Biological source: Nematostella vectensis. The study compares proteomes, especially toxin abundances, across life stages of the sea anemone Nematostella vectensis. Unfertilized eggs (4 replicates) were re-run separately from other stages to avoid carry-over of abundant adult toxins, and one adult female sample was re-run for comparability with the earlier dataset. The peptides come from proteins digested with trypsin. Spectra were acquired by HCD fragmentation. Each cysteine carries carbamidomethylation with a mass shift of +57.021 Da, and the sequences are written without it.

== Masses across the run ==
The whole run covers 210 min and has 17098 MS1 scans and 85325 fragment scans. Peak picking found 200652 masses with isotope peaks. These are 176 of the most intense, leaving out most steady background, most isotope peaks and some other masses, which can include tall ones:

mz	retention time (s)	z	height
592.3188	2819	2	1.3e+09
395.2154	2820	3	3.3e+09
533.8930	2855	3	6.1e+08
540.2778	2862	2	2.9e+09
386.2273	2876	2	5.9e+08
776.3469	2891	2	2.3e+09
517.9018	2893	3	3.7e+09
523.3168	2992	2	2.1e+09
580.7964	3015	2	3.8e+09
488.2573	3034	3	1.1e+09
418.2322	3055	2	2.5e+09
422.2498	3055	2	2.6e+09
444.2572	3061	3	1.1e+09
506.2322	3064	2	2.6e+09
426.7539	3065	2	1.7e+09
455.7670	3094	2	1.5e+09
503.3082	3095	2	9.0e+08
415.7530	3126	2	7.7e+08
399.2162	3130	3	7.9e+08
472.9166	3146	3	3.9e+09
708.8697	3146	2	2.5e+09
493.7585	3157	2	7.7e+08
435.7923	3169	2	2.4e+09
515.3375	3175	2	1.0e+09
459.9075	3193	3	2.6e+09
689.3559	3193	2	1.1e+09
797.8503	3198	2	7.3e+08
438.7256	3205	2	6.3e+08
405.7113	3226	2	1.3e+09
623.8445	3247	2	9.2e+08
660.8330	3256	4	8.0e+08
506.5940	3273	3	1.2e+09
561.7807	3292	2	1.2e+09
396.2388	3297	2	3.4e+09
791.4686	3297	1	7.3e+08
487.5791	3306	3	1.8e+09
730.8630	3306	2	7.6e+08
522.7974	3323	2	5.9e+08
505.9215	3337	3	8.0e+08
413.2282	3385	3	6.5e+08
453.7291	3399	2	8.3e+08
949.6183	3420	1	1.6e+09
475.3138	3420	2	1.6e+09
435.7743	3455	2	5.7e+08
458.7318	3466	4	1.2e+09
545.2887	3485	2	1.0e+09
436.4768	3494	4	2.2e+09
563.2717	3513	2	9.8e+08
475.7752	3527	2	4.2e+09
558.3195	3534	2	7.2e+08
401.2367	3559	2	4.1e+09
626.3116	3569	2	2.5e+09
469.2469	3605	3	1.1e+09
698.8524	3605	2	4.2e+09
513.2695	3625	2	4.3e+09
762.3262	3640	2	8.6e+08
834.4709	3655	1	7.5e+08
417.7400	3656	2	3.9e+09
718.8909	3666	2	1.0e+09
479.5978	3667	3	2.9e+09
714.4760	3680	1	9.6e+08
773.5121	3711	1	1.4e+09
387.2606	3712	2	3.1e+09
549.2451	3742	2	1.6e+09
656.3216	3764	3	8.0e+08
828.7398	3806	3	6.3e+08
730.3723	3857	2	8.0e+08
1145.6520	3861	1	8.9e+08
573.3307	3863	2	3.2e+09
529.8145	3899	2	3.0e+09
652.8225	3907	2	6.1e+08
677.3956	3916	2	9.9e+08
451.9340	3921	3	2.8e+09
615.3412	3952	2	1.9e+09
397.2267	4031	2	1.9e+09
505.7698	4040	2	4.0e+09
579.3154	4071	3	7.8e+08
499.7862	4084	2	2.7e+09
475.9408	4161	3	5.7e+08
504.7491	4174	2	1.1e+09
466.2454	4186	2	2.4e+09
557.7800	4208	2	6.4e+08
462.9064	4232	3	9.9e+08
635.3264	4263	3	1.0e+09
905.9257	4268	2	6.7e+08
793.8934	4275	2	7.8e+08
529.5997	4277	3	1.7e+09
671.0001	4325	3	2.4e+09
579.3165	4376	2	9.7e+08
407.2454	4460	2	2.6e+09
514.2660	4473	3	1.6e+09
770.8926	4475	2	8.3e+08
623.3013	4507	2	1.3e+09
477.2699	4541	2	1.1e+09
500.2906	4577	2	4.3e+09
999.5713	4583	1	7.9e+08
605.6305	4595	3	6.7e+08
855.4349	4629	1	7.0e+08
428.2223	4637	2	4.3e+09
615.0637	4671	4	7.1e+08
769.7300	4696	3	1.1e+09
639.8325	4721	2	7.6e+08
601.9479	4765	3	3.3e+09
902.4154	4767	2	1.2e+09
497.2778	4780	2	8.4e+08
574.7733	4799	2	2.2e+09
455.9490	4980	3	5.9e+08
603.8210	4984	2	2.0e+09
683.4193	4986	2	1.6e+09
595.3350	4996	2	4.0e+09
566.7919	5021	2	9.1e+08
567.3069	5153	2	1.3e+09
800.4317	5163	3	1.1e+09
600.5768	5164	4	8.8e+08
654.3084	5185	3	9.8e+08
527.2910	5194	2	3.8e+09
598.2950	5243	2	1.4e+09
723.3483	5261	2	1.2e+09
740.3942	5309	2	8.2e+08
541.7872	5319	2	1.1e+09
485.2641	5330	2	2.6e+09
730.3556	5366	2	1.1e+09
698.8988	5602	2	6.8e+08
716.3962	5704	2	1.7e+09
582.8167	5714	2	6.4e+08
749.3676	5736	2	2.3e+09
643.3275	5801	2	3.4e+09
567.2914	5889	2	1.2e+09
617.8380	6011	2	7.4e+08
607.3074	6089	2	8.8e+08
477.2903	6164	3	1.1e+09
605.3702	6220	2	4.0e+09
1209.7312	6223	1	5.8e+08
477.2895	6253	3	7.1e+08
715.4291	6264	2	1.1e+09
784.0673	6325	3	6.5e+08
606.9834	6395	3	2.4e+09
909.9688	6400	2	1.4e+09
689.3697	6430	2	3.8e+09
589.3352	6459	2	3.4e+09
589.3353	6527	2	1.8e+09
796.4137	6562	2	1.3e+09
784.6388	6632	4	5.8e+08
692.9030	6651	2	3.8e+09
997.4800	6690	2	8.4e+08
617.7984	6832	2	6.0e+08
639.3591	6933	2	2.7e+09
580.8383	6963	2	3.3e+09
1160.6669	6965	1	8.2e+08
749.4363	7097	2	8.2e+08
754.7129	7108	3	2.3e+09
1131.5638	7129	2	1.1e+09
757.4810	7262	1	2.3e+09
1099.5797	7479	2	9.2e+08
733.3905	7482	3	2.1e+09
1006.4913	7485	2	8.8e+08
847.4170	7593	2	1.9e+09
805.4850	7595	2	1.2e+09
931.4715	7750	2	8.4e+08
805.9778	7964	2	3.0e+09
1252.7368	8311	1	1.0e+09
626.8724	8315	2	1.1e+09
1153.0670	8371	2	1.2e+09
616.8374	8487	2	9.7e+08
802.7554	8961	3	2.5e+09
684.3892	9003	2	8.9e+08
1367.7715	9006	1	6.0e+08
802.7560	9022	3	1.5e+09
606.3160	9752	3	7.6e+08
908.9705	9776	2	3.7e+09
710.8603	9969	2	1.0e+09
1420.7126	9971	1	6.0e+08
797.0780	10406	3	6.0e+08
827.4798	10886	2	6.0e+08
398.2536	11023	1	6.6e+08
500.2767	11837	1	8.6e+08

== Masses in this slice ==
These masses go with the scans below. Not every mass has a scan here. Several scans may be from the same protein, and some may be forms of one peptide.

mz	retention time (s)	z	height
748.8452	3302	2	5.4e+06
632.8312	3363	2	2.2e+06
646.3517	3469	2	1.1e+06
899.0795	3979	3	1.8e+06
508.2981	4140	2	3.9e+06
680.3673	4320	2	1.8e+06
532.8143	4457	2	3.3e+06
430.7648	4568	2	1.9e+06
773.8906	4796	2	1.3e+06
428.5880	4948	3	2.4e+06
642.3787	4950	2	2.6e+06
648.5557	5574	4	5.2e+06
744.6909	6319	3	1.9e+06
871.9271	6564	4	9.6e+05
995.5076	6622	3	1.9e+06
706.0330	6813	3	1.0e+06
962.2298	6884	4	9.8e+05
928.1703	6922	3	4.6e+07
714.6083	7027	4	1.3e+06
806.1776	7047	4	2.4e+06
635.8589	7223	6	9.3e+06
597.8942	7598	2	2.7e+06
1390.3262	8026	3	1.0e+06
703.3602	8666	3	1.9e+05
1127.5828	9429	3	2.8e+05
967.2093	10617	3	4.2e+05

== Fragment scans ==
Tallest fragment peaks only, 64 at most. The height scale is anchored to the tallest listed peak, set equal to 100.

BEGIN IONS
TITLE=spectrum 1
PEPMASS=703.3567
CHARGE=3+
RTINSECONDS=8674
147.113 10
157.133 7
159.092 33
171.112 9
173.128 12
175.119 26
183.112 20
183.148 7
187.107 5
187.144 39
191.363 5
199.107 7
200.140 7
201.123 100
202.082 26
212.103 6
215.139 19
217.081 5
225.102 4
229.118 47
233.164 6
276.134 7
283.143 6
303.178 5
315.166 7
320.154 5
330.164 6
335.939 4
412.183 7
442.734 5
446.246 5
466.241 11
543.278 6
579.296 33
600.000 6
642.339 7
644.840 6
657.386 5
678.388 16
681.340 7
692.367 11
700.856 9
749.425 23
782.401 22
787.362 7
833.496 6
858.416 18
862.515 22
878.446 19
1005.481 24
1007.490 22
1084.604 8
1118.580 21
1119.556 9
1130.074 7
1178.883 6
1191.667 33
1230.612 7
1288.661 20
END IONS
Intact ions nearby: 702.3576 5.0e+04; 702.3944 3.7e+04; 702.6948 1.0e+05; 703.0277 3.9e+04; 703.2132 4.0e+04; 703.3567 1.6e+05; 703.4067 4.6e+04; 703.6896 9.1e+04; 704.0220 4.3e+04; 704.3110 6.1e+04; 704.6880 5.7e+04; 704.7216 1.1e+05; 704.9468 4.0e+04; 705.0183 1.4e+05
Fragment ions:
201.123  a2
229.118  b2
1005.481  y8
782.401  y13++
1288.661  y11
858.416  y7
147.113  y1
412.183  b4-H2O
315.166  internal LSN
644.840  y11++
543.278  b5
Candidate: DLSNIFQGILFATHECIK isolated at M+2 (more likely than not) / DLSN(deam)IFQGILFATHECIK isolated at M+1 (less likely) / DLSNIFQ(deam)GILFATHECIK isolated at M+1 (less likely)
A deamidated peptide is hard to tell from a heavier isotope of the unmodified one.
Protein: AAA+ ATPase domain-containing protein (NEMVEDRAFT_v1g159788, A7RKK0)

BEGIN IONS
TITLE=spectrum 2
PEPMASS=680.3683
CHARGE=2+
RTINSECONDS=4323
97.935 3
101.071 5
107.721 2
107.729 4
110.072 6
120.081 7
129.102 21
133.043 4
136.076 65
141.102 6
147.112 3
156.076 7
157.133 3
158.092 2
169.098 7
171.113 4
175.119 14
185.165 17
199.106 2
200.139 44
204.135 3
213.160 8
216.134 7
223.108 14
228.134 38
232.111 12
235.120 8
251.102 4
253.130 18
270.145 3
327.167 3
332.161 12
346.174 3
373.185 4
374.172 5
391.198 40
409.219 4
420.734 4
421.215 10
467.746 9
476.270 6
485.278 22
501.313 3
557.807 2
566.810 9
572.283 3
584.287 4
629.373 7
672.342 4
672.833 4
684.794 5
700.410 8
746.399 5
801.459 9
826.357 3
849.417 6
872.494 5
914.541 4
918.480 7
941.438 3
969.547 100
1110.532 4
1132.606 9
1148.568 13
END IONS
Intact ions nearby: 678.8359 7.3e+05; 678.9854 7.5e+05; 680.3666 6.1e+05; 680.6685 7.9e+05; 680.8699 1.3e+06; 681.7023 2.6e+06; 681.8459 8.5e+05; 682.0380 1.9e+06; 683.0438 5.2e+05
Fragment ions:
969.547  y9
136.076  immonium Y
200.139  a2
391.198  b3
228.134  b2
485.278  y9++
175.119  y1
332.161  internal YPA
566.810  y10++
1132.606  y10
801.459  y7
700.410  y6
629.373  y5
169.098  internal PA
141.102  internal PA-CO
476.270  y9-H2O++
374.172  b3-NH3
872.494  y8
101.071  immonium Q
373.185  b3-H2O
501.313  y4
270.145  internal PAT
557.807  y10-H2O++
158.092  y1-NH3
Candidate: NLYPATAQVNIR (highly likely)
Protein: BIG2 domain-containing protein (NEMVEDRAFT_v1g243793, A7S9N9)

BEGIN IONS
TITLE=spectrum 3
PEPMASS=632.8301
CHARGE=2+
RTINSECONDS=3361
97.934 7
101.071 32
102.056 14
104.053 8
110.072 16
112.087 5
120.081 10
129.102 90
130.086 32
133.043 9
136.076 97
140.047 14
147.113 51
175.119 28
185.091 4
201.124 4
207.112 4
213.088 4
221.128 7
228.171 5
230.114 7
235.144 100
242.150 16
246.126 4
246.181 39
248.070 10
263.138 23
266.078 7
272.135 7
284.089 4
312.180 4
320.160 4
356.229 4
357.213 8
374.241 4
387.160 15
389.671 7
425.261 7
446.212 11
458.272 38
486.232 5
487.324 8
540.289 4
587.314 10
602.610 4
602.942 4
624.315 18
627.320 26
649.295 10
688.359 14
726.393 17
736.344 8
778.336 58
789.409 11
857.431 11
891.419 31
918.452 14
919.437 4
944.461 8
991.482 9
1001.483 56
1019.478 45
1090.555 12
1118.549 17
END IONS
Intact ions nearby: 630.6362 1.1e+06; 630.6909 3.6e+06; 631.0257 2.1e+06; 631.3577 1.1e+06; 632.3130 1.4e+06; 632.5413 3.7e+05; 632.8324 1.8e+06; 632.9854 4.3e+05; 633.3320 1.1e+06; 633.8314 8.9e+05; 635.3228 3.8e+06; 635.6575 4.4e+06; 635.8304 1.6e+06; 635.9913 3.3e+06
Fragment ions:
136.076  immonium Y
129.102  y1-H2O
778.336  b6
147.113  y1
1019.478  b8
246.181  y2
101.071  immonium Q
130.086  y1-NH3
891.419  b7
624.315  precursor-NH3++
1118.549  b9
242.150  internal LQ
387.160  b3
102.056  immonium E
1090.555  a9
446.212  b7++
649.295  b5
991.482  a8
487.324  y4
357.213  y3-NH3
389.671  b6++
272.135  b2
112.087  immonium R-NH3
228.171  y2-H2O
486.232  b4
374.241  y3
356.229  y3-H2O
Candidate: RDDVYELQVK (almost certain)
Protein: omega-amidase (NEMVEDRAFT_v1g139747, A7T002)
Probable second peptide in the scan: YVGSMVSDLHR (2+), giving y1 175.119, b2 263.138, y2 312.180, b3 320.160, y3 425.261, y4 540.289, y5 627.320, y6 726.393, y7 857.431, y8 944.461, y9 1001.483

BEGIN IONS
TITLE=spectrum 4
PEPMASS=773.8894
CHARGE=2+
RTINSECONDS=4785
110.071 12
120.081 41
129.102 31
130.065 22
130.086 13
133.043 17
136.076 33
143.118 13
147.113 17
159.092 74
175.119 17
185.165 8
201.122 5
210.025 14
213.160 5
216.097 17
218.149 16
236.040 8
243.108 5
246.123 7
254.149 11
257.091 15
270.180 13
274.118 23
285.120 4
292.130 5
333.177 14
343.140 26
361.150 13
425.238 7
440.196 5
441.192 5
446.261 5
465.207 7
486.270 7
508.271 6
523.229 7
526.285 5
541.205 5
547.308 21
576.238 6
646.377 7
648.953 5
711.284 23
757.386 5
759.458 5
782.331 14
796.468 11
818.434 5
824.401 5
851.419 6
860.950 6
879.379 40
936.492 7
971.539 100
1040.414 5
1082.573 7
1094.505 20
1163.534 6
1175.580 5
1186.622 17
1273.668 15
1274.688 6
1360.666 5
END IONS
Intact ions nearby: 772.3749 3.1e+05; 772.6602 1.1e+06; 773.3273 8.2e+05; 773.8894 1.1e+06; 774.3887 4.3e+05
Fragment ions:
971.539  y9
159.092  immonium W
129.102  y1-H2O
343.140  b3-H2O
274.118  b2
547.308  y5
216.097  internal SQ
147.113  y1
1186.622  y11
218.149  y2
1273.668  y12
333.177  y3
130.086  y1-NH3
361.150  b3
185.165  internal IV-CO
646.377  y6
246.123  a2
1082.573  y10-NH3
486.270  y9++
425.238  internal PDIV
576.238  b5
201.122  y2-NH3
759.458  y7
213.160  internal IV
446.261  y4
526.285  internal PDIVT
Candidate: WSSSQPDIVTIDAK (almost certain)
Protein: BIG2 domain-containing protein (NEMVEDRAFT_v1g243793, A7S9N9)

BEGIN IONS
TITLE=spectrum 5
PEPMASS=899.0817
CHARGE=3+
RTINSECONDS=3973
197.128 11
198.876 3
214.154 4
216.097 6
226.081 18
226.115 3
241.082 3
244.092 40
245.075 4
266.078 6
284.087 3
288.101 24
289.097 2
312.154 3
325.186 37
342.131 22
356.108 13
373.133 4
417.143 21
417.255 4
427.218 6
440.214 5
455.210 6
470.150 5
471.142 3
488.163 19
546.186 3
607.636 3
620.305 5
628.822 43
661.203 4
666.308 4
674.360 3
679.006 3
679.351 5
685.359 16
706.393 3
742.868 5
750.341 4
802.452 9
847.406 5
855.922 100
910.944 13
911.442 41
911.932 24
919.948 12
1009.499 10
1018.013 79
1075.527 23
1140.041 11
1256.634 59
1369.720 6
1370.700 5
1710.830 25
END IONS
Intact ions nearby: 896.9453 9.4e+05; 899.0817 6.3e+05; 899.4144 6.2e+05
Fragment ions:
855.922  y14++
1018.013  y17++
1256.634  y10
628.822  y10++
911.442  y15-NH3++
244.092  internal NE
325.186  internal PVQ
1710.830  y14
288.101  b2
1075.527  y18++
342.131  internal EDP
417.143  b3
488.163  internal NEED
226.081  internal NE-H2O
685.359  y11++
910.944  y15-H2O++
919.948  y15++
1140.041  y19++
197.128  internal PV
1009.499  y17-NH3++
802.452  y6
216.097  internal NE-CO
455.210  internal PEDI
1369.720  y11
440.214  internal DPVQ
847.406  y14-NH3++
742.868  y12++
620.305  y10-NH3++
245.075  internal ED
417.255  y3
666.308  internal PVQPED
373.133  internal NEE
661.203  b5
674.360  y5
312.154  internal DPV
546.186  b4
Candidate: (ac)-MNEEDPVQPEDIPNNEKQENKR (almost certain)
Protein: MARVEL domain-containing protein (NEMVEDRAFT_v1g240132, A7RRC3)

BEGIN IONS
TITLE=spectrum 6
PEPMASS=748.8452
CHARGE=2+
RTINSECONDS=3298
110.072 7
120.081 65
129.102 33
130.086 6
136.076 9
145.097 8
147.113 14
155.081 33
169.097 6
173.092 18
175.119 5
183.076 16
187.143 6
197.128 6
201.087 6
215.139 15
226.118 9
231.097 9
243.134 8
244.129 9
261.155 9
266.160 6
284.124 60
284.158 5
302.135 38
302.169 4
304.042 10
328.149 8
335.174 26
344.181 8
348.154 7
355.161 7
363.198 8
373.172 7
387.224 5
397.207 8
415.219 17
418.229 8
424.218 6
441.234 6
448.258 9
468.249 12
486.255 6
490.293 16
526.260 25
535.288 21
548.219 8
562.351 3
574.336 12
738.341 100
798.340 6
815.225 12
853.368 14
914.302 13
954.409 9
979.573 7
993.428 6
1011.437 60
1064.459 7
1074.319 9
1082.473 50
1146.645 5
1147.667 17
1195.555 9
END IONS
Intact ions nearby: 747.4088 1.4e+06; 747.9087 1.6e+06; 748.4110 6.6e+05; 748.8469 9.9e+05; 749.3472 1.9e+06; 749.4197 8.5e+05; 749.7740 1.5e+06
Fragment ions:
738.341  y6
1011.437  y9
284.124  b3-H2O
1082.473  y10
302.135  b3
155.081  b2-H2O
526.260  y4
173.092  b2
415.219  b4
215.139  internal EL-CO
853.368  y7
468.249  b5-H2O
1195.555  y11
954.409  y8
231.097  internal TE
136.076  immonium Y
145.097  a2
397.207  b4-H2O
243.134  internal EL
363.198  y3
344.181  internal TEL
1064.459  y10-H2O
993.428  y9-H2O
486.255  b5
387.224  a4
175.119  y1
Candidate: ATELAGTDPDYSTR (almost certain)
Protein: Catalase core domain-containing protein (NEMVEDRAFT_v1g103289, A7S3R1)

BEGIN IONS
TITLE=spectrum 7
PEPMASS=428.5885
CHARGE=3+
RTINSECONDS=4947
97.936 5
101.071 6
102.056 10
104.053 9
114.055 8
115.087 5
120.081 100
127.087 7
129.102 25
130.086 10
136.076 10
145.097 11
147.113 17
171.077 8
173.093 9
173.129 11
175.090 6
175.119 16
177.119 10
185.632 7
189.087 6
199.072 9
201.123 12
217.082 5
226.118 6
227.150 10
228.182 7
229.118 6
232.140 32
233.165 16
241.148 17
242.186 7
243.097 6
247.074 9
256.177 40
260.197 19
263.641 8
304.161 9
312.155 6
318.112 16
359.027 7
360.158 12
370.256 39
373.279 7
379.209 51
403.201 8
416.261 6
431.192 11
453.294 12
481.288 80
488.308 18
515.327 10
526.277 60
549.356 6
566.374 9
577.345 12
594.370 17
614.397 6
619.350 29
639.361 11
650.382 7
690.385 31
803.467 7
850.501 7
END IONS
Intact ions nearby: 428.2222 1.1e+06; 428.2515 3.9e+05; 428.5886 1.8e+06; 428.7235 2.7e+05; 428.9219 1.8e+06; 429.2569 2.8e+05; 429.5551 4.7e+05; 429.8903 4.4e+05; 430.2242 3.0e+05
Fragment ions:
120.081  b2-NH3++
481.288  b4
256.177  b2
232.140  b4-H2O++
690.385  y6
619.350  y5
129.102  y1-H2O
260.197  y2
488.308  y4
241.148  b4++
594.370  b5
147.113  y1
318.112  internal AMD
360.158  internal MDI
453.294  a4
201.123  internal DI-CO
577.345  b5-NH3
130.086  y1-NH3
177.119  b3++
104.053  immonium M
566.374  a5
247.074  internal MD
228.182  a2
242.186  y2-H2O
803.467  y7
373.279  y3
226.118  internal PQ
229.118  internal DI
101.071  immonium Q
Candidate: RVPQLAMDILK (almost certain)
Protein: Glyoxylate reductase/hydroxypyruvate reductase (NEMVEDRAFT_v1g159915, A7RL06)

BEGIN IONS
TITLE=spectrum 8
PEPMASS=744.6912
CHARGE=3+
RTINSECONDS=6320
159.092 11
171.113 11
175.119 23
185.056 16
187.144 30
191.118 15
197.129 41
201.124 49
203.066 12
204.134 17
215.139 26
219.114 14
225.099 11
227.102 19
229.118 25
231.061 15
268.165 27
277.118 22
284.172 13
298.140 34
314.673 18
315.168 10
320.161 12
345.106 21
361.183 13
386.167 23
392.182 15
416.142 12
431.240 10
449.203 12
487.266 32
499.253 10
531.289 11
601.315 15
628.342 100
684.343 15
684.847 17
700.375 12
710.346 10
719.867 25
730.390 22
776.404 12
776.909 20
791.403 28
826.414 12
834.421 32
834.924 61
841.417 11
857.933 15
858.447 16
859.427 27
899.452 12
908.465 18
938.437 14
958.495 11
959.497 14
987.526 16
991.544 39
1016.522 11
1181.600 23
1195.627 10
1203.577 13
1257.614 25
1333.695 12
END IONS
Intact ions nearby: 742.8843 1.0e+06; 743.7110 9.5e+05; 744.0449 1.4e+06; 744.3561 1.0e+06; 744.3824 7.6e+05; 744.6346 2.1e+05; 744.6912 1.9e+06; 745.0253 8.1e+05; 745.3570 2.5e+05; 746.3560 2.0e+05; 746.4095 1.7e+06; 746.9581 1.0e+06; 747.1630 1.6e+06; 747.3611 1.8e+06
Fragment ions:
487.266  y4
719.867  y13++
1181.600  y11
345.106  b3
776.909  y14++ isotope
908.465  y16++
204.134  y2
684.847  y12++ isotope
987.526  y9
231.061  b2
601.315  y5
684.343  y12++
857.933  y15++
203.066  a2
700.375  y6
416.142  b4
776.404  y14++
899.452  y16-H2O++
159.092  immonium W
Candidate: DDNATYIAWGHSTVVNPWGK isolated at M+1 (almost certain)
Protein: omega-amidase (NEMVEDRAFT_v1g139747, A7T002)

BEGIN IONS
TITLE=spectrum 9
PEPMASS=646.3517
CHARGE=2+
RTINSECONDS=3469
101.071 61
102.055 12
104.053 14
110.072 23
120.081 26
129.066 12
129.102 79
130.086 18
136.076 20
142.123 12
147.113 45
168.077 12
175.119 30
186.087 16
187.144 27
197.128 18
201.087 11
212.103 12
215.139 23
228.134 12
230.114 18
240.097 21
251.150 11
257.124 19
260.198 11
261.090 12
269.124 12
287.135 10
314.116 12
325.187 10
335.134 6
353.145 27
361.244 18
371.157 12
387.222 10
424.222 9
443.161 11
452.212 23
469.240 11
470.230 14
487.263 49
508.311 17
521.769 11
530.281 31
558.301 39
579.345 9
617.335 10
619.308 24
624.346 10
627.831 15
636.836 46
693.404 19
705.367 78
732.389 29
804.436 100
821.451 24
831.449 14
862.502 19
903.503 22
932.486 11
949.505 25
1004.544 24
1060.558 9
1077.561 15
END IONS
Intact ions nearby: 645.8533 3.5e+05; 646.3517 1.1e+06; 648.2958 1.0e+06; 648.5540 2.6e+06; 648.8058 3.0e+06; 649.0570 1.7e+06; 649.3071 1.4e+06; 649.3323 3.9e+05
Fragment ions:
804.436  y7-NH3
129.102  y1-H2O
101.071  immonium Q
147.113  y1
530.281  y9-H2O++
187.144  a2
120.081  immonium F
949.505  y8
821.451  y7
215.139  b2
693.404  y6
130.086  y1-NH3
197.128  b2-H2O
361.244  y3
508.311  y4
1077.561  y9
260.198  y2
932.486  y8-NH3
325.187  b3-H2O
579.345  y5
1060.558  y9-NH3
Candidate: LTQQQNAFTIK (almost certain)
Protein: AAA+ ATPase domain-containing protein (NEMVEDRAFT_v1g159788, A7RKK0)

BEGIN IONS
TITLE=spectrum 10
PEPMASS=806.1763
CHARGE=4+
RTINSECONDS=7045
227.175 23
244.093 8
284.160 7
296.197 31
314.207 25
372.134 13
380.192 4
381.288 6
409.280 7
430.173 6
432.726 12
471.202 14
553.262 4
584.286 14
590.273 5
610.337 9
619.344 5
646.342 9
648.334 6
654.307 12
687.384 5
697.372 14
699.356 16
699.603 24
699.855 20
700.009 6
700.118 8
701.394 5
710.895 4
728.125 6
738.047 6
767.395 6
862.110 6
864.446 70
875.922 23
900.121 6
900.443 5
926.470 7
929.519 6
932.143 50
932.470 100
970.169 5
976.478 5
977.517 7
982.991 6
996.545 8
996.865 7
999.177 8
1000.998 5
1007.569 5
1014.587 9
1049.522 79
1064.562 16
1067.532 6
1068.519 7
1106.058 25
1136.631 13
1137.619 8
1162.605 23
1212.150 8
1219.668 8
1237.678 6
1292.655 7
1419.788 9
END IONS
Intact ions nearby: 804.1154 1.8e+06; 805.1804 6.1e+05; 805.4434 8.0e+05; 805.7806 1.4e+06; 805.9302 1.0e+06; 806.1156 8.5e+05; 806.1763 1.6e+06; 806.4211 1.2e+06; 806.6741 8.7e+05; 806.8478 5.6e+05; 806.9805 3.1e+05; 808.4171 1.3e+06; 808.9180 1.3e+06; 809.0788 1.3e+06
Fragment ions:
932.470  y18++
1049.522  y20++
932.143  y26+++
296.197  b3-H2O
1106.058  y21++
314.207  b3
1162.605  y22++
227.175  b2
875.922  y17++
471.202  internal PNCV
584.286  y17+++
697.372  internal PNCVIL
372.134  internal PNC
646.342  y12++
1212.150  y23++
409.280  b4-H2O
700.009  y20+++
1000.998  y19++
Candidate: LLSLPNCVILPHIGSAEDATRTEMATLAAR isolated at M+1 (highly likely)
Protein: Glyoxylate reductase/hydroxypyruvate reductase (NEMVEDRAFT_v1g159915, A7RL06)

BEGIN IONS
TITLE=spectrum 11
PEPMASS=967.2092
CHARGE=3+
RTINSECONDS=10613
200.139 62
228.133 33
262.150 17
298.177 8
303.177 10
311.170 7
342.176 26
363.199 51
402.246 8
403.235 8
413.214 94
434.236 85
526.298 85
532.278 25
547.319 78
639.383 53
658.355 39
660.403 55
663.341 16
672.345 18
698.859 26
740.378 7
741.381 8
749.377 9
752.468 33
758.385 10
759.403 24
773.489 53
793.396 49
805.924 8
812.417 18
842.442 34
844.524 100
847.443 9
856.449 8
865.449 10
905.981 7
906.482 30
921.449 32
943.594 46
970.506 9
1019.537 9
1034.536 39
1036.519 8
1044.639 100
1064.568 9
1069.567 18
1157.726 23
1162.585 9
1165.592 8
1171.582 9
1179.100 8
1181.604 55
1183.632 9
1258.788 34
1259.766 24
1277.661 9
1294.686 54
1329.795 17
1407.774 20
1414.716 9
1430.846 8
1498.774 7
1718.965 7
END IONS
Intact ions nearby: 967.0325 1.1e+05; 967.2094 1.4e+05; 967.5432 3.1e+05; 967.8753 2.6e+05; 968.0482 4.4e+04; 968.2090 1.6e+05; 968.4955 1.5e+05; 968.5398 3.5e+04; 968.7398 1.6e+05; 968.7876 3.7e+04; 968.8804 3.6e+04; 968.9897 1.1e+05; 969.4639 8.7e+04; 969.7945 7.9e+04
Fragment ions:
844.524  y8
1044.639  y10
434.236  y4
547.319  y5
200.139  a2
660.403  y6
773.489  y7
363.199  y3
943.594  y9
658.355  b6
228.133  b2
532.278  internal PLGYT
759.403  b7
1157.726  y11
1069.567  b10
262.150  y2
970.506  b9
1430.846  y14
856.449  b8
311.170  internal PNV
Candidate: NIPLGYTPNVLTDATATLTVALLLATSR (almost certain)
Protein: Glyoxylate reductase/hydroxypyruvate reductase (NEMVEDRAFT_v1g159915, A7RL06)

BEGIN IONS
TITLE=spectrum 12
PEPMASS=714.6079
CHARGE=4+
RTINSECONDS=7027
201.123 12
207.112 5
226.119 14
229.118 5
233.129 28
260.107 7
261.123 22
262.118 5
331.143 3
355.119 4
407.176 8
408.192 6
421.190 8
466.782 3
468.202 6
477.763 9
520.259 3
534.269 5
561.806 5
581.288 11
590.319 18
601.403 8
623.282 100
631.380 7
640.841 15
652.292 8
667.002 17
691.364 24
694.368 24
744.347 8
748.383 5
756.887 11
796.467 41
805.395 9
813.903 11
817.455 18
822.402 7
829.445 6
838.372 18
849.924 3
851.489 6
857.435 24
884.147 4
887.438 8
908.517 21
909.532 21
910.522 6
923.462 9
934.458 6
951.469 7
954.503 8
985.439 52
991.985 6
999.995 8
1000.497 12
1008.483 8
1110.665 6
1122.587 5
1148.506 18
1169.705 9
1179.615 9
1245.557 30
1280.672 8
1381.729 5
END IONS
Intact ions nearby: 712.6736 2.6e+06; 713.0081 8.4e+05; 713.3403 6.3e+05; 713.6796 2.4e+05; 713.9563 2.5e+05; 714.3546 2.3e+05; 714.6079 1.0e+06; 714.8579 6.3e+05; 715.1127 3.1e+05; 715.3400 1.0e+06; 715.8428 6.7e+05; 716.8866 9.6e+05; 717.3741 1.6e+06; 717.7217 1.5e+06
Fragment ions:
691.364  y12++
694.368  b6
857.435  b7
817.455  y6
590.319  y10++
667.002  y18+++
640.841  y11++
226.119  internal PGA
1000.497  y18++ isotope
813.903  y14++
756.887  y13++
581.288  b5
477.763  y7++
805.395  y14-NH3++
1179.615  y10
1280.672  y11
999.995  y18++
887.438  y15++
951.469  b18++
631.380  y5
468.202  b4
829.445  a7
561.806  y9++
1381.729  y12
748.383  y13-NH3++
355.119  b3
Candidate: GCHLLLYPGAFNMTTGPAHWELLTR (almost certain)
Protein: omega-amidase (NEMVEDRAFT_v1g139747, A7T002)

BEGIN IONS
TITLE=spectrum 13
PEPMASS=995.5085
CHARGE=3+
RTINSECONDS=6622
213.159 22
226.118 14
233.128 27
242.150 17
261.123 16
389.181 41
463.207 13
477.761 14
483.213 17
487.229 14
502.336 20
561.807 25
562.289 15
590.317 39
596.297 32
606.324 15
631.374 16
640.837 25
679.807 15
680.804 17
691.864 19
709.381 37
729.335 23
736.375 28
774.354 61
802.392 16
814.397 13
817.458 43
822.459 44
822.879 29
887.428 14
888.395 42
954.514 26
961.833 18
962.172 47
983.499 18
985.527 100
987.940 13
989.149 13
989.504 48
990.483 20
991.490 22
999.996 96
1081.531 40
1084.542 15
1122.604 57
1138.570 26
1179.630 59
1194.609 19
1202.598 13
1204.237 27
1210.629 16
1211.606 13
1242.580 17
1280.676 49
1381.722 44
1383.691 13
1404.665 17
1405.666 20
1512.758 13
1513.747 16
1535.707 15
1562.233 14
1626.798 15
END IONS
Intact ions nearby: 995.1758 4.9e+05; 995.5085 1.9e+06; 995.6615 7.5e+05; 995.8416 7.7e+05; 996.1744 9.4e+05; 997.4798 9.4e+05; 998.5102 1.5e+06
Fragment ions:
985.527  b8
999.996  y18++
1179.630  y10
1122.604  y9
1280.676  y11
989.504  precursor-NH3+++
1381.722  y12
822.459  b7
817.458  y6
389.181  internal YPGA
1081.531  y19++
590.317  y10++
709.381  b6
596.297  b5
736.375  b13++
233.128  internal YP-CO
954.514  y7
561.807  y9++
640.837  y11++
991.490  y18-NH3++
502.336  y4
1194.609  y21++
483.213  b4
1210.629  b11
261.123  internal YP
631.374  y5
1626.798  y14
477.761  y7++
226.118  internal PGA
487.229  internal PGAFN
887.428  y15++
1512.758  y13
Candidate: KGCHLLLYPGAFNMTTGPAHWELLTR isolated at M+1 (almost certain)
Protein: omega-amidase (NEMVEDRAFT_v1g139747, A7T002)

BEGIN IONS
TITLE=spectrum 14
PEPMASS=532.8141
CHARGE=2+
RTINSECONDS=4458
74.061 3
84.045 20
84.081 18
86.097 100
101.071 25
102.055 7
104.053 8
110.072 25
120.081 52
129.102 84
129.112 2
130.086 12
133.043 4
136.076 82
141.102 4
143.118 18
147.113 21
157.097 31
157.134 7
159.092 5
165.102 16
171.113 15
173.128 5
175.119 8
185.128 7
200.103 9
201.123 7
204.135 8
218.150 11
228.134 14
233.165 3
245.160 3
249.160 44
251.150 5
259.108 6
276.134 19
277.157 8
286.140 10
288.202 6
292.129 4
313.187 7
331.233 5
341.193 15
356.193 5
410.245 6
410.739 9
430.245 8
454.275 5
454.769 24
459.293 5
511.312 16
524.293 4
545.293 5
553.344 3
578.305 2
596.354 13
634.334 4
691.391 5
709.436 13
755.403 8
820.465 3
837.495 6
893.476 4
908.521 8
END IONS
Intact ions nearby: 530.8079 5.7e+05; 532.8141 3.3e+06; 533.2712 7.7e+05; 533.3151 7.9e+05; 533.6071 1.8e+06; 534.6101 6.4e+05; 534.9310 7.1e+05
Fragment ions:
86.097  immonium L/I
129.102  y1-H2O
101.071  a1
110.072  immonium H
147.113  y1
84.045  immonium Q-NH3
84.081  immonium K-NH3
709.436  y6
130.086  y1-NH3
218.150  y2
201.123  y2-NH3
313.187  internal QLA
459.293  y4
356.193  b3
331.233  y3
Candidate: QNLHLQLAK (more likely than not)
Protein: Tonsoku-like protein (NEMVEDRAFT_v1g212101, A7SGW7), if the peptide is right

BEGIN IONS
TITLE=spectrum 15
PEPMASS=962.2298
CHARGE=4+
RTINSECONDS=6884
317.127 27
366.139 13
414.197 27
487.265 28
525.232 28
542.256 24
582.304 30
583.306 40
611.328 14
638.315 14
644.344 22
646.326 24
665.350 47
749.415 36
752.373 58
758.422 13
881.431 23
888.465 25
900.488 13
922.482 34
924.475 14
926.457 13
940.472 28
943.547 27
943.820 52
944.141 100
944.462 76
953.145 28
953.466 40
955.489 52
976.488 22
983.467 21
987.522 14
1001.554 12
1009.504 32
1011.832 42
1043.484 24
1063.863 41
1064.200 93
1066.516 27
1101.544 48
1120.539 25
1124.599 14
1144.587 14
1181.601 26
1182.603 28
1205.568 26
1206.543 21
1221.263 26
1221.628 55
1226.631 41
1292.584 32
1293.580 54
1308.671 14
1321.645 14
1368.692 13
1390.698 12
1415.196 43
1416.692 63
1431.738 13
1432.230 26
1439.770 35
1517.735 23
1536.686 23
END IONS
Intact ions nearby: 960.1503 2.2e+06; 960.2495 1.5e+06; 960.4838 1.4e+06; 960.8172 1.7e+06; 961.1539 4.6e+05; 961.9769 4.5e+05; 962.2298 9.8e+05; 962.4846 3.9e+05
Fragment ions:
1064.200  y29+++ isotope
1101.544  y30+++
1063.863  y29+++
1439.770  b14-H2O
1009.504  y28+++
582.304  y11-H2O++
953.145  b26+++
1182.603  y11 isotope
525.232  b5-NH3
487.265  y4
414.197  b4
1181.601  y11
542.256  b5
881.431  y24+++
976.488  y27+++
987.522  y9
1321.645  y24++
638.315  b6-NH3
1124.599  y10
1368.692  b13-H2O
900.488  y8
Candidate: ALDNQLYVATISPARDDNATYIAWGHSTVVNPWGK isolated at M+2 (about even) / ALDNQLYVATISPARDDN(deam)ATYIAWGHSTVVNPWGK isolated at M+1 (less likely)
A deamidated peptide is hard to tell from a heavier isotope of the unmodified one.
Protein: omega-amidase (NEMVEDRAFT_v1g139747, A7T002)

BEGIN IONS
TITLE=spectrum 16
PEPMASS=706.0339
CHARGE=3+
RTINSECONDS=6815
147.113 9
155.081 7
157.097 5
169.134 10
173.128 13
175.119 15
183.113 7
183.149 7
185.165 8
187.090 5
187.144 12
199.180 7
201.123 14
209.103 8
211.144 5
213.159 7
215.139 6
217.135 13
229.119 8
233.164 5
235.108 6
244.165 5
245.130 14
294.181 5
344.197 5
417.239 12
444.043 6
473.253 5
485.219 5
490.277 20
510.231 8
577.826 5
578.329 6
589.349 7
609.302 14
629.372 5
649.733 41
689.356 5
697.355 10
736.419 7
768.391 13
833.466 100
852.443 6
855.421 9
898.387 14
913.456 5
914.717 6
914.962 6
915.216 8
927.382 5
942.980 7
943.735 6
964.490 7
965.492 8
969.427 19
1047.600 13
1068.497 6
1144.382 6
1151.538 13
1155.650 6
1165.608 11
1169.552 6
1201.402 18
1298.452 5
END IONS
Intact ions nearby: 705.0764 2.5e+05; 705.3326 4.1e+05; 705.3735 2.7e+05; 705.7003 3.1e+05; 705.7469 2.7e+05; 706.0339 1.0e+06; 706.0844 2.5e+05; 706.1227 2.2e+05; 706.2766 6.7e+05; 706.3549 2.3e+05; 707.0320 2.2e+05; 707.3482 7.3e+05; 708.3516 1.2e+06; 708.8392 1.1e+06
Fragment ions:
833.466  y7
490.277  y4
969.427  b10
175.119  y1
609.302  b6
245.130  internal PF
898.387  b9
201.123  internal VT
173.128  internal VT-CO
217.135  internal PF-CO
1047.600  y9
1151.538  b12-H2O
417.239  y7++
187.144  internal TL-CO
510.231  b5
209.103  b2
183.113  internal VT-H2O
589.349  y5
183.149  internal LP-CO
736.419  y6
1068.497  b11
1169.552  b12
215.139  internal TL
485.219  b10++
211.144  internal LP
344.197  internal PFV
473.253  y4-NH3
Candidate: AHDSVVSSDAVTLPFVPAFR isolated at M+1 (almost certain)
Protein: BIG2 domain-containing protein (NEMVEDRAFT_v1g243793, A7S9N9)

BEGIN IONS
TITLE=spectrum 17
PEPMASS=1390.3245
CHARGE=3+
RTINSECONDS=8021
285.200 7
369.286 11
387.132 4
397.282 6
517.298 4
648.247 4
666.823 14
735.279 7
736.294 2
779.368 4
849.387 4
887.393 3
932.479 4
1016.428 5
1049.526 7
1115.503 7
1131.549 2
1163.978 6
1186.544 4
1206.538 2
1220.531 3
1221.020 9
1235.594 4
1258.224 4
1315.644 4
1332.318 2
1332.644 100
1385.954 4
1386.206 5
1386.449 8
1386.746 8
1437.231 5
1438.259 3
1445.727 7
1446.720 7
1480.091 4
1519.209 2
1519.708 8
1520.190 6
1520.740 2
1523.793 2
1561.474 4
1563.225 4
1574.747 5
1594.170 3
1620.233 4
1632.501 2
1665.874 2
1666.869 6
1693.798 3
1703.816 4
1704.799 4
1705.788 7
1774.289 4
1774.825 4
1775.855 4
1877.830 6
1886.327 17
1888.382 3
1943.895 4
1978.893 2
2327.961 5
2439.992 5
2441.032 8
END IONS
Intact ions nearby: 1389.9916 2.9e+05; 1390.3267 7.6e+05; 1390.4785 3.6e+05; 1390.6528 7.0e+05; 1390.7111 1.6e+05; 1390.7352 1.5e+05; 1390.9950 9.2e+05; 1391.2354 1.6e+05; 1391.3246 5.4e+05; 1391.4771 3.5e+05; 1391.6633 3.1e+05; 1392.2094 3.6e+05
Fragment ions:
1332.644  y13
1886.327  y33++
666.823  y13++
369.286  a4
1519.708  y27++ isotope
735.279  internal PECFNS
1446.720  y14 isotope
1445.727  y14
1049.526  y10
397.282  b4
1877.830  y33-NH3++
517.298  y5
387.132  internal PEC
1235.594  y12
779.368  y15-NH3++
1703.816  y16
648.247  internal PECFN
1519.209  y27++
1131.549  b10
Candidate: IVALPECFNSPYGTQYFKDYAEEIPGESSNMLAEVAK isolated at M+1 (more likely than not) / IVALPECFNSPYGTQ(deam)YFKDYAEEIPGESSNMLAEVAK (less likely)
A deamidated peptide is hard to tell from a heavier isotope of the unmodified one.
Protein: omega-amidase (NEMVEDRAFT_v1g139747, A7T002)

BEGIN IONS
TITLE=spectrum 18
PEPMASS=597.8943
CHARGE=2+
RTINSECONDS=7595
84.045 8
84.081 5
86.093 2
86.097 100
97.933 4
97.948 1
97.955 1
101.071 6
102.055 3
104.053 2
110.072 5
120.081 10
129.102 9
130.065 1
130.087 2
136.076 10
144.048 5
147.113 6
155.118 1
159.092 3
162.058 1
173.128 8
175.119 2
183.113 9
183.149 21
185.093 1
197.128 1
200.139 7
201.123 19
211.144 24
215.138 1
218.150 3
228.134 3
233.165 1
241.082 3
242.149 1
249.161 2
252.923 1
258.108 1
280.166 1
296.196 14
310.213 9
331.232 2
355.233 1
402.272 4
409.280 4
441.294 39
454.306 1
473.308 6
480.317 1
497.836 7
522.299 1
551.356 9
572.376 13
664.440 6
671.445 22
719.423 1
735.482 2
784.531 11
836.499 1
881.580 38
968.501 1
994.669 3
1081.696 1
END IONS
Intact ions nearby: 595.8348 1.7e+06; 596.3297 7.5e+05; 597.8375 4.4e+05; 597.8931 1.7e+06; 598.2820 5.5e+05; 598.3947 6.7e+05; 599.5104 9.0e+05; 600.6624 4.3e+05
Fragment ions:
86.097  immonium L/I
441.294  y9++
881.580  y9
211.144  internal LP
671.445  y7
183.149  internal LP-CO
201.123  b2
296.196  b3-H2O
572.376  y6
784.531  y8
310.213  internal PLV
183.113  b2-H2O
129.102  y1-H2O
551.356  internal PLVVAA
173.128  a2
497.836  y10++
200.139  y2-H2O
147.113  y1
473.308  y5
84.081  immonium K-NH3
409.280  internal PLVV
402.272  y4
218.150  y2
994.669  y10
130.087  y1-NH3
331.232  y3
1081.696  y11
355.233  internal VAAL
480.317  internal PLVVA
242.149  internal VAA
Candidate: LSLPLVVAALAK (almost certain)
Protein: BIG2 domain-containing protein (NEMVEDRAFT_v1g243793, A7S9N9)

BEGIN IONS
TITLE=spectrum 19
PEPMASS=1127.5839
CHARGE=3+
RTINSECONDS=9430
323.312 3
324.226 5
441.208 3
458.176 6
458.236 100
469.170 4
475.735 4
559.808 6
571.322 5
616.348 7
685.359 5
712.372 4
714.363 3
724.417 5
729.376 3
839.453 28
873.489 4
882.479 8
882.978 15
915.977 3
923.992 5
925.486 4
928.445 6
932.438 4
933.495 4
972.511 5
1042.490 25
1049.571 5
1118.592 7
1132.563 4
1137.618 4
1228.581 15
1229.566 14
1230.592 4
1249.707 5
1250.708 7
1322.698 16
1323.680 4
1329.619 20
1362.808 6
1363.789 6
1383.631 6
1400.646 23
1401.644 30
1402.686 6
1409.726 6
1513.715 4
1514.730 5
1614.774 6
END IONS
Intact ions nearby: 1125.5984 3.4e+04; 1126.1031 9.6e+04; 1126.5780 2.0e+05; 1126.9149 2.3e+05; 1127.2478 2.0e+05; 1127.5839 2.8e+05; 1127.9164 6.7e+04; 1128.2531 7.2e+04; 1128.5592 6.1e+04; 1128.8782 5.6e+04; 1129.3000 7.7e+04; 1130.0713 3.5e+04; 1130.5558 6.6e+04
Fragment ions:
458.236  y4
1401.644  y12 isotope
839.453  b8
1042.490  y9
1400.646  y12
1329.619  y11
1228.581  y10
1118.592  b11-H2O
1250.708  b12 isotope
1614.774  y14
928.445  y8
1383.631  y12-NH3
1362.808  b13
685.359  y6
1249.707  b12
324.226  b3
571.322  y5
724.417  b7
1049.571  b10
1514.730  y13 isotope
1513.715  y13
441.208  y4-NH3
Candidate: IPITEGLDPLSLLTDNATIATWNNENLPADR isolated at M+3 (almost certain)
Protein: AAA+ ATPase domain-containing protein (NEMVEDRAFT_v1g159788, A7RKK0)

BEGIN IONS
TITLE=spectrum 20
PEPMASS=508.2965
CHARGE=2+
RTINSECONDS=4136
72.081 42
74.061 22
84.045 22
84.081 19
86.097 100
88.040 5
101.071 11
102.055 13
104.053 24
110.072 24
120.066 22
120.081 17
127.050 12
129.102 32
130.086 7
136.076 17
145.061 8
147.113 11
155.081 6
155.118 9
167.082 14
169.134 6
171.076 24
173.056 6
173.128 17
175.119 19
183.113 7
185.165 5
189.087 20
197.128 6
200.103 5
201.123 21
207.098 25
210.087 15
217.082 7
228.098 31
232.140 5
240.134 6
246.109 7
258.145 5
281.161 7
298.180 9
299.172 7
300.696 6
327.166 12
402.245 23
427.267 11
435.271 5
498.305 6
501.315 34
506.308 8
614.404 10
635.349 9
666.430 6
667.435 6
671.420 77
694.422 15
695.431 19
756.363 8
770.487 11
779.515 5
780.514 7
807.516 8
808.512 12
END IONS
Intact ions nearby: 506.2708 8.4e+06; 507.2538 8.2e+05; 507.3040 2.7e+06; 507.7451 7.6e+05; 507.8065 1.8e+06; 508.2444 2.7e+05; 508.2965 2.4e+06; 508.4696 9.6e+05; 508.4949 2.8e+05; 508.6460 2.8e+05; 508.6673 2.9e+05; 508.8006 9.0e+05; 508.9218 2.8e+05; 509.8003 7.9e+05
Fragment ions:
86.097  immonium L/I
671.420  y7
72.081  immonium V
501.315  y5
228.098  b3-H2O
171.076  internal ST-H2O
402.245  y4
74.061  immonium T
201.123  internal TV
189.087  internal ST
175.119  y1
173.128  internal TV-CO
127.050  b2-H2O
327.166  b4-H2O
427.267  y9-H2O++
770.487  y8
614.404  y6
145.061  b2
246.109  b3
183.113  internal TV-H2O
240.134  internal TVG-H2O
258.145  internal TVG
232.140  y2
Candidate: GSTVGIVGLGR (almost certain)
Protein: Glyoxylate reductase/hydroxypyruvate reductase (NEMVEDRAFT_v1g159915, A7RL06)

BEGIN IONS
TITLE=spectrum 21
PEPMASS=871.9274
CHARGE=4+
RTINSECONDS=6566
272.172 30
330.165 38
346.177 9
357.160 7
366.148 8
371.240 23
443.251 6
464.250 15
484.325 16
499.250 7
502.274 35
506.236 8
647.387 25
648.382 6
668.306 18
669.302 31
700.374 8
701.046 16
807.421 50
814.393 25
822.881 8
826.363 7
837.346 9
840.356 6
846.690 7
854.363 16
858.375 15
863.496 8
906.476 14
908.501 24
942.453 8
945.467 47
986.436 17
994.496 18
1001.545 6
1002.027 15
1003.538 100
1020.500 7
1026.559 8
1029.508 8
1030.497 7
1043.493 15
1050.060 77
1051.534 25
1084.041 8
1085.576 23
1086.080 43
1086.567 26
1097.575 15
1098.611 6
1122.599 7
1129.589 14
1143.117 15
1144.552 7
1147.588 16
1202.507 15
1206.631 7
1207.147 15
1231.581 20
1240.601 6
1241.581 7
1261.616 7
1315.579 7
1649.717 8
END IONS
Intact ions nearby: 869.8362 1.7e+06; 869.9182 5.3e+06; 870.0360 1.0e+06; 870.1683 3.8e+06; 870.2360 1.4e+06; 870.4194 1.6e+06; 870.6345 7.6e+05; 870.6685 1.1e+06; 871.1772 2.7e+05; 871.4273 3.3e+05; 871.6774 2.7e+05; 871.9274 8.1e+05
Fragment ions:
1003.538  y8
807.421  y6
330.165  internal SEL
502.274  y8++
272.172  y2
647.387  y5
371.240  y3
1231.581  b24-NH3++
986.436  b10
484.325  y4
1147.588  y10
1202.507  b12
858.375  b8
906.476  y7
1129.589  y10-H2O
1084.041  y19++
1029.508  b20++
1315.579  b13
357.160  internal PVC
1261.616  y11
1020.500  b20-H2O++
840.356  b8-H2O
Candidate: FSHDQGSVGASELFDAKPALYNGSPVCYIVPR isolated at M+3 (highly likely)
Protein: BIG2 domain-containing protein (NEMVEDRAFT_v1g243793, A7S9N9)

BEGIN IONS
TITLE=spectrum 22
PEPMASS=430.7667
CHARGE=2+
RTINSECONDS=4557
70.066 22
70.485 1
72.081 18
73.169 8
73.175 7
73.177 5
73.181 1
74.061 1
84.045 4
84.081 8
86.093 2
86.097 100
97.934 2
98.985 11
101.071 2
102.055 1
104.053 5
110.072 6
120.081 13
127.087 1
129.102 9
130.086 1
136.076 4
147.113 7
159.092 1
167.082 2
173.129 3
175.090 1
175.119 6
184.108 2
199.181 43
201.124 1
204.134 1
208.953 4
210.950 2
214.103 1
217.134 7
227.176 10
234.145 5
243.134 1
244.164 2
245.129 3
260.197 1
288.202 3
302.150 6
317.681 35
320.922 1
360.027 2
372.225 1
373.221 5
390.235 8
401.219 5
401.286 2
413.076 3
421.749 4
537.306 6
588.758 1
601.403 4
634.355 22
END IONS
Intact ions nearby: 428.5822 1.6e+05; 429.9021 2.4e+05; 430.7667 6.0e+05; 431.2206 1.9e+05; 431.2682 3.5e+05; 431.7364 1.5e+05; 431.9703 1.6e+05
Fragment ions:
86.097  immonium L/I
199.181  a2
317.681  y6++
70.066  immonium P
634.355  y6
72.081  immonium V
120.081  immonium F
227.176  b2
129.102  y1-H2O
390.235  y4
84.081  immonium K-NH3
147.113  y1
217.134  internal PF-CO
302.150  internal PFG
537.306  y5
234.145  y2
401.219  internal PFGV
245.129  internal PF
130.086  y1-NH3
372.225  y4-H2O
Candidate: LLPFGVSK (highly likely)
Protein: Glyoxylate reductase/hydroxypyruvate reductase (NEMVEDRAFT_v1g159915, A7RL06)

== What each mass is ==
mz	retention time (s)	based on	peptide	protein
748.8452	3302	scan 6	ATELAGTDPDYSTR	Catalase core domain-containing protein (A7S3R1)
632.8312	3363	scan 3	RDDVYELQVK	omega-amidase (A7T002)
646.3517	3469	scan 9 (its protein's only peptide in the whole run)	LTQQQNAFTIK	AAA+ ATPase domain-containing protein (A7RKK0) (rests on one peptide)
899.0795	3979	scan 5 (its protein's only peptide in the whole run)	(ac)-MNEEDPVQPEDIPNNEKQENKR	MARVEL domain-containing protein (A7RRC3) (rests on one peptide)
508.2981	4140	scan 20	GSTVGIVGLGR	Glyoxylate reductase/hydroxypyruvate reductase (A7RL06)
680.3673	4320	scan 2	NLYPATAQVNIR	BIG2 domain-containing protein (A7S9N9)
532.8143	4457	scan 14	QNLHLQLAK (uncertain)	Tonsoku-like protein (A7SGW7), if the peptide is right
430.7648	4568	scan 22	LLPFGVSK	Glyoxylate reductase/hydroxypyruvate reductase (A7RL06)
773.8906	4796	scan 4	WSSSQPDIVTIDAK	BIG2 domain-containing protein (A7S9N9)
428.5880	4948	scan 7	RVPQLAMDILK	Glyoxylate reductase/hydroxypyruvate reductase (A7RL06)
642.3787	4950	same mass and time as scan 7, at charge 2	RVPQLAMDILK	Glyoxylate reductase/hydroxypyruvate reductase (A7RL06)
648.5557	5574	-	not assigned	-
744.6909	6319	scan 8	DDNATYIAWGHSTVVNPWGK isolated at M+1	omega-amidase (A7T002)
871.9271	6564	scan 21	FSHDQGSVGASELFDAKPALYNGSPVCYIVPR isolated at M+3	BIG2 domain-containing protein (A7S9N9)
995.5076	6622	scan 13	KGCHLLLYPGAFNMTTGPAHWELLTR isolated at M+1	omega-amidase (A7T002)
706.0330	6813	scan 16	AHDSVVSSDAVTLPFVPAFR isolated at M+1	BIG2 domain-containing protein (A7S9N9)
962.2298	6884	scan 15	ALDNQLYVATISPARDDNATYIAWGHSTVVNPWGK isolated at M+2 (uncertain)	omega-amidase (A7T002)
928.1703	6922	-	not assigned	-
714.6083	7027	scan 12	GCHLLLYPGAFNMTTGPAHWELLTR	omega-amidase (A7T002)
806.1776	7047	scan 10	LLSLPNCVILPHIGSAEDATRTEMATLAAR isolated at M+1	Glyoxylate reductase/hydroxypyruvate reductase (A7RL06)
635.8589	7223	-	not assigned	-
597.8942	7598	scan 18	LSLPLVVAALAK	BIG2 domain-containing protein (A7S9N9)
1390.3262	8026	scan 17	IVALPECFNSPYGTQYFKDYAEEIPGESSNMLAEVAK isolated at M+1 (uncertain)	omega-amidase (A7T002)
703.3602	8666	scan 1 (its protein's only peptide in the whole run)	DLSNIFQGILFATHECIK isolated at M+2 (uncertain)	AAA+ ATPase domain-containing protein (A7RKK0) (rests on one peptide)
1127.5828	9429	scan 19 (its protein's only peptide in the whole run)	IPITEGLDPLSLLTDNATIATWNNENLPADR isolated at M+3	AAA+ ATPase domain-containing protein (A7RKK0) (rests on one peptide)
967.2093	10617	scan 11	NIPLGYTPNVLTDATATLTVALLLATSR	Glyoxylate reductase/hydroxypyruvate reductase (A7RL06)

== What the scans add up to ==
- Scans 1, 9 and 19: 3 peptides of AAA+ ATPase domain-containing protein (NEMVEDRAFT_v1g159788, A7RKK0). These scans cover residues 2662-2679, 3397-3427 and 3590-3600 of its 4471 residues.
- Scans 2, 4, 16, 18 and 21: 5 peptides of BIG2 domain-containing protein (NEMVEDRAFT_v1g243793, A7S9N9). These scans cover residues 242-253, 426-437, 1178-1191, 1293-1324 and 1351-1370 of its 1623 residues.
- Scans 3, 8, 12, 13, 15 and 17: 6 peptides of omega-amidase (NEMVEDRAFT_v1g139747, A7T002). These scans cover residues 42-78, 173-198, 201-235 and 270-279 of its 279 residues.
- Scans 7, 10, 11, 20 and 22: 5 peptides of Glyoxylate reductase/hydroxypyruvate reductase (NEMVEDRAFT_v1g159915, A7RL06). These scans cover residues 30-40, 113-140, 169-179, 188-195 and 298-327 of its 344 residues.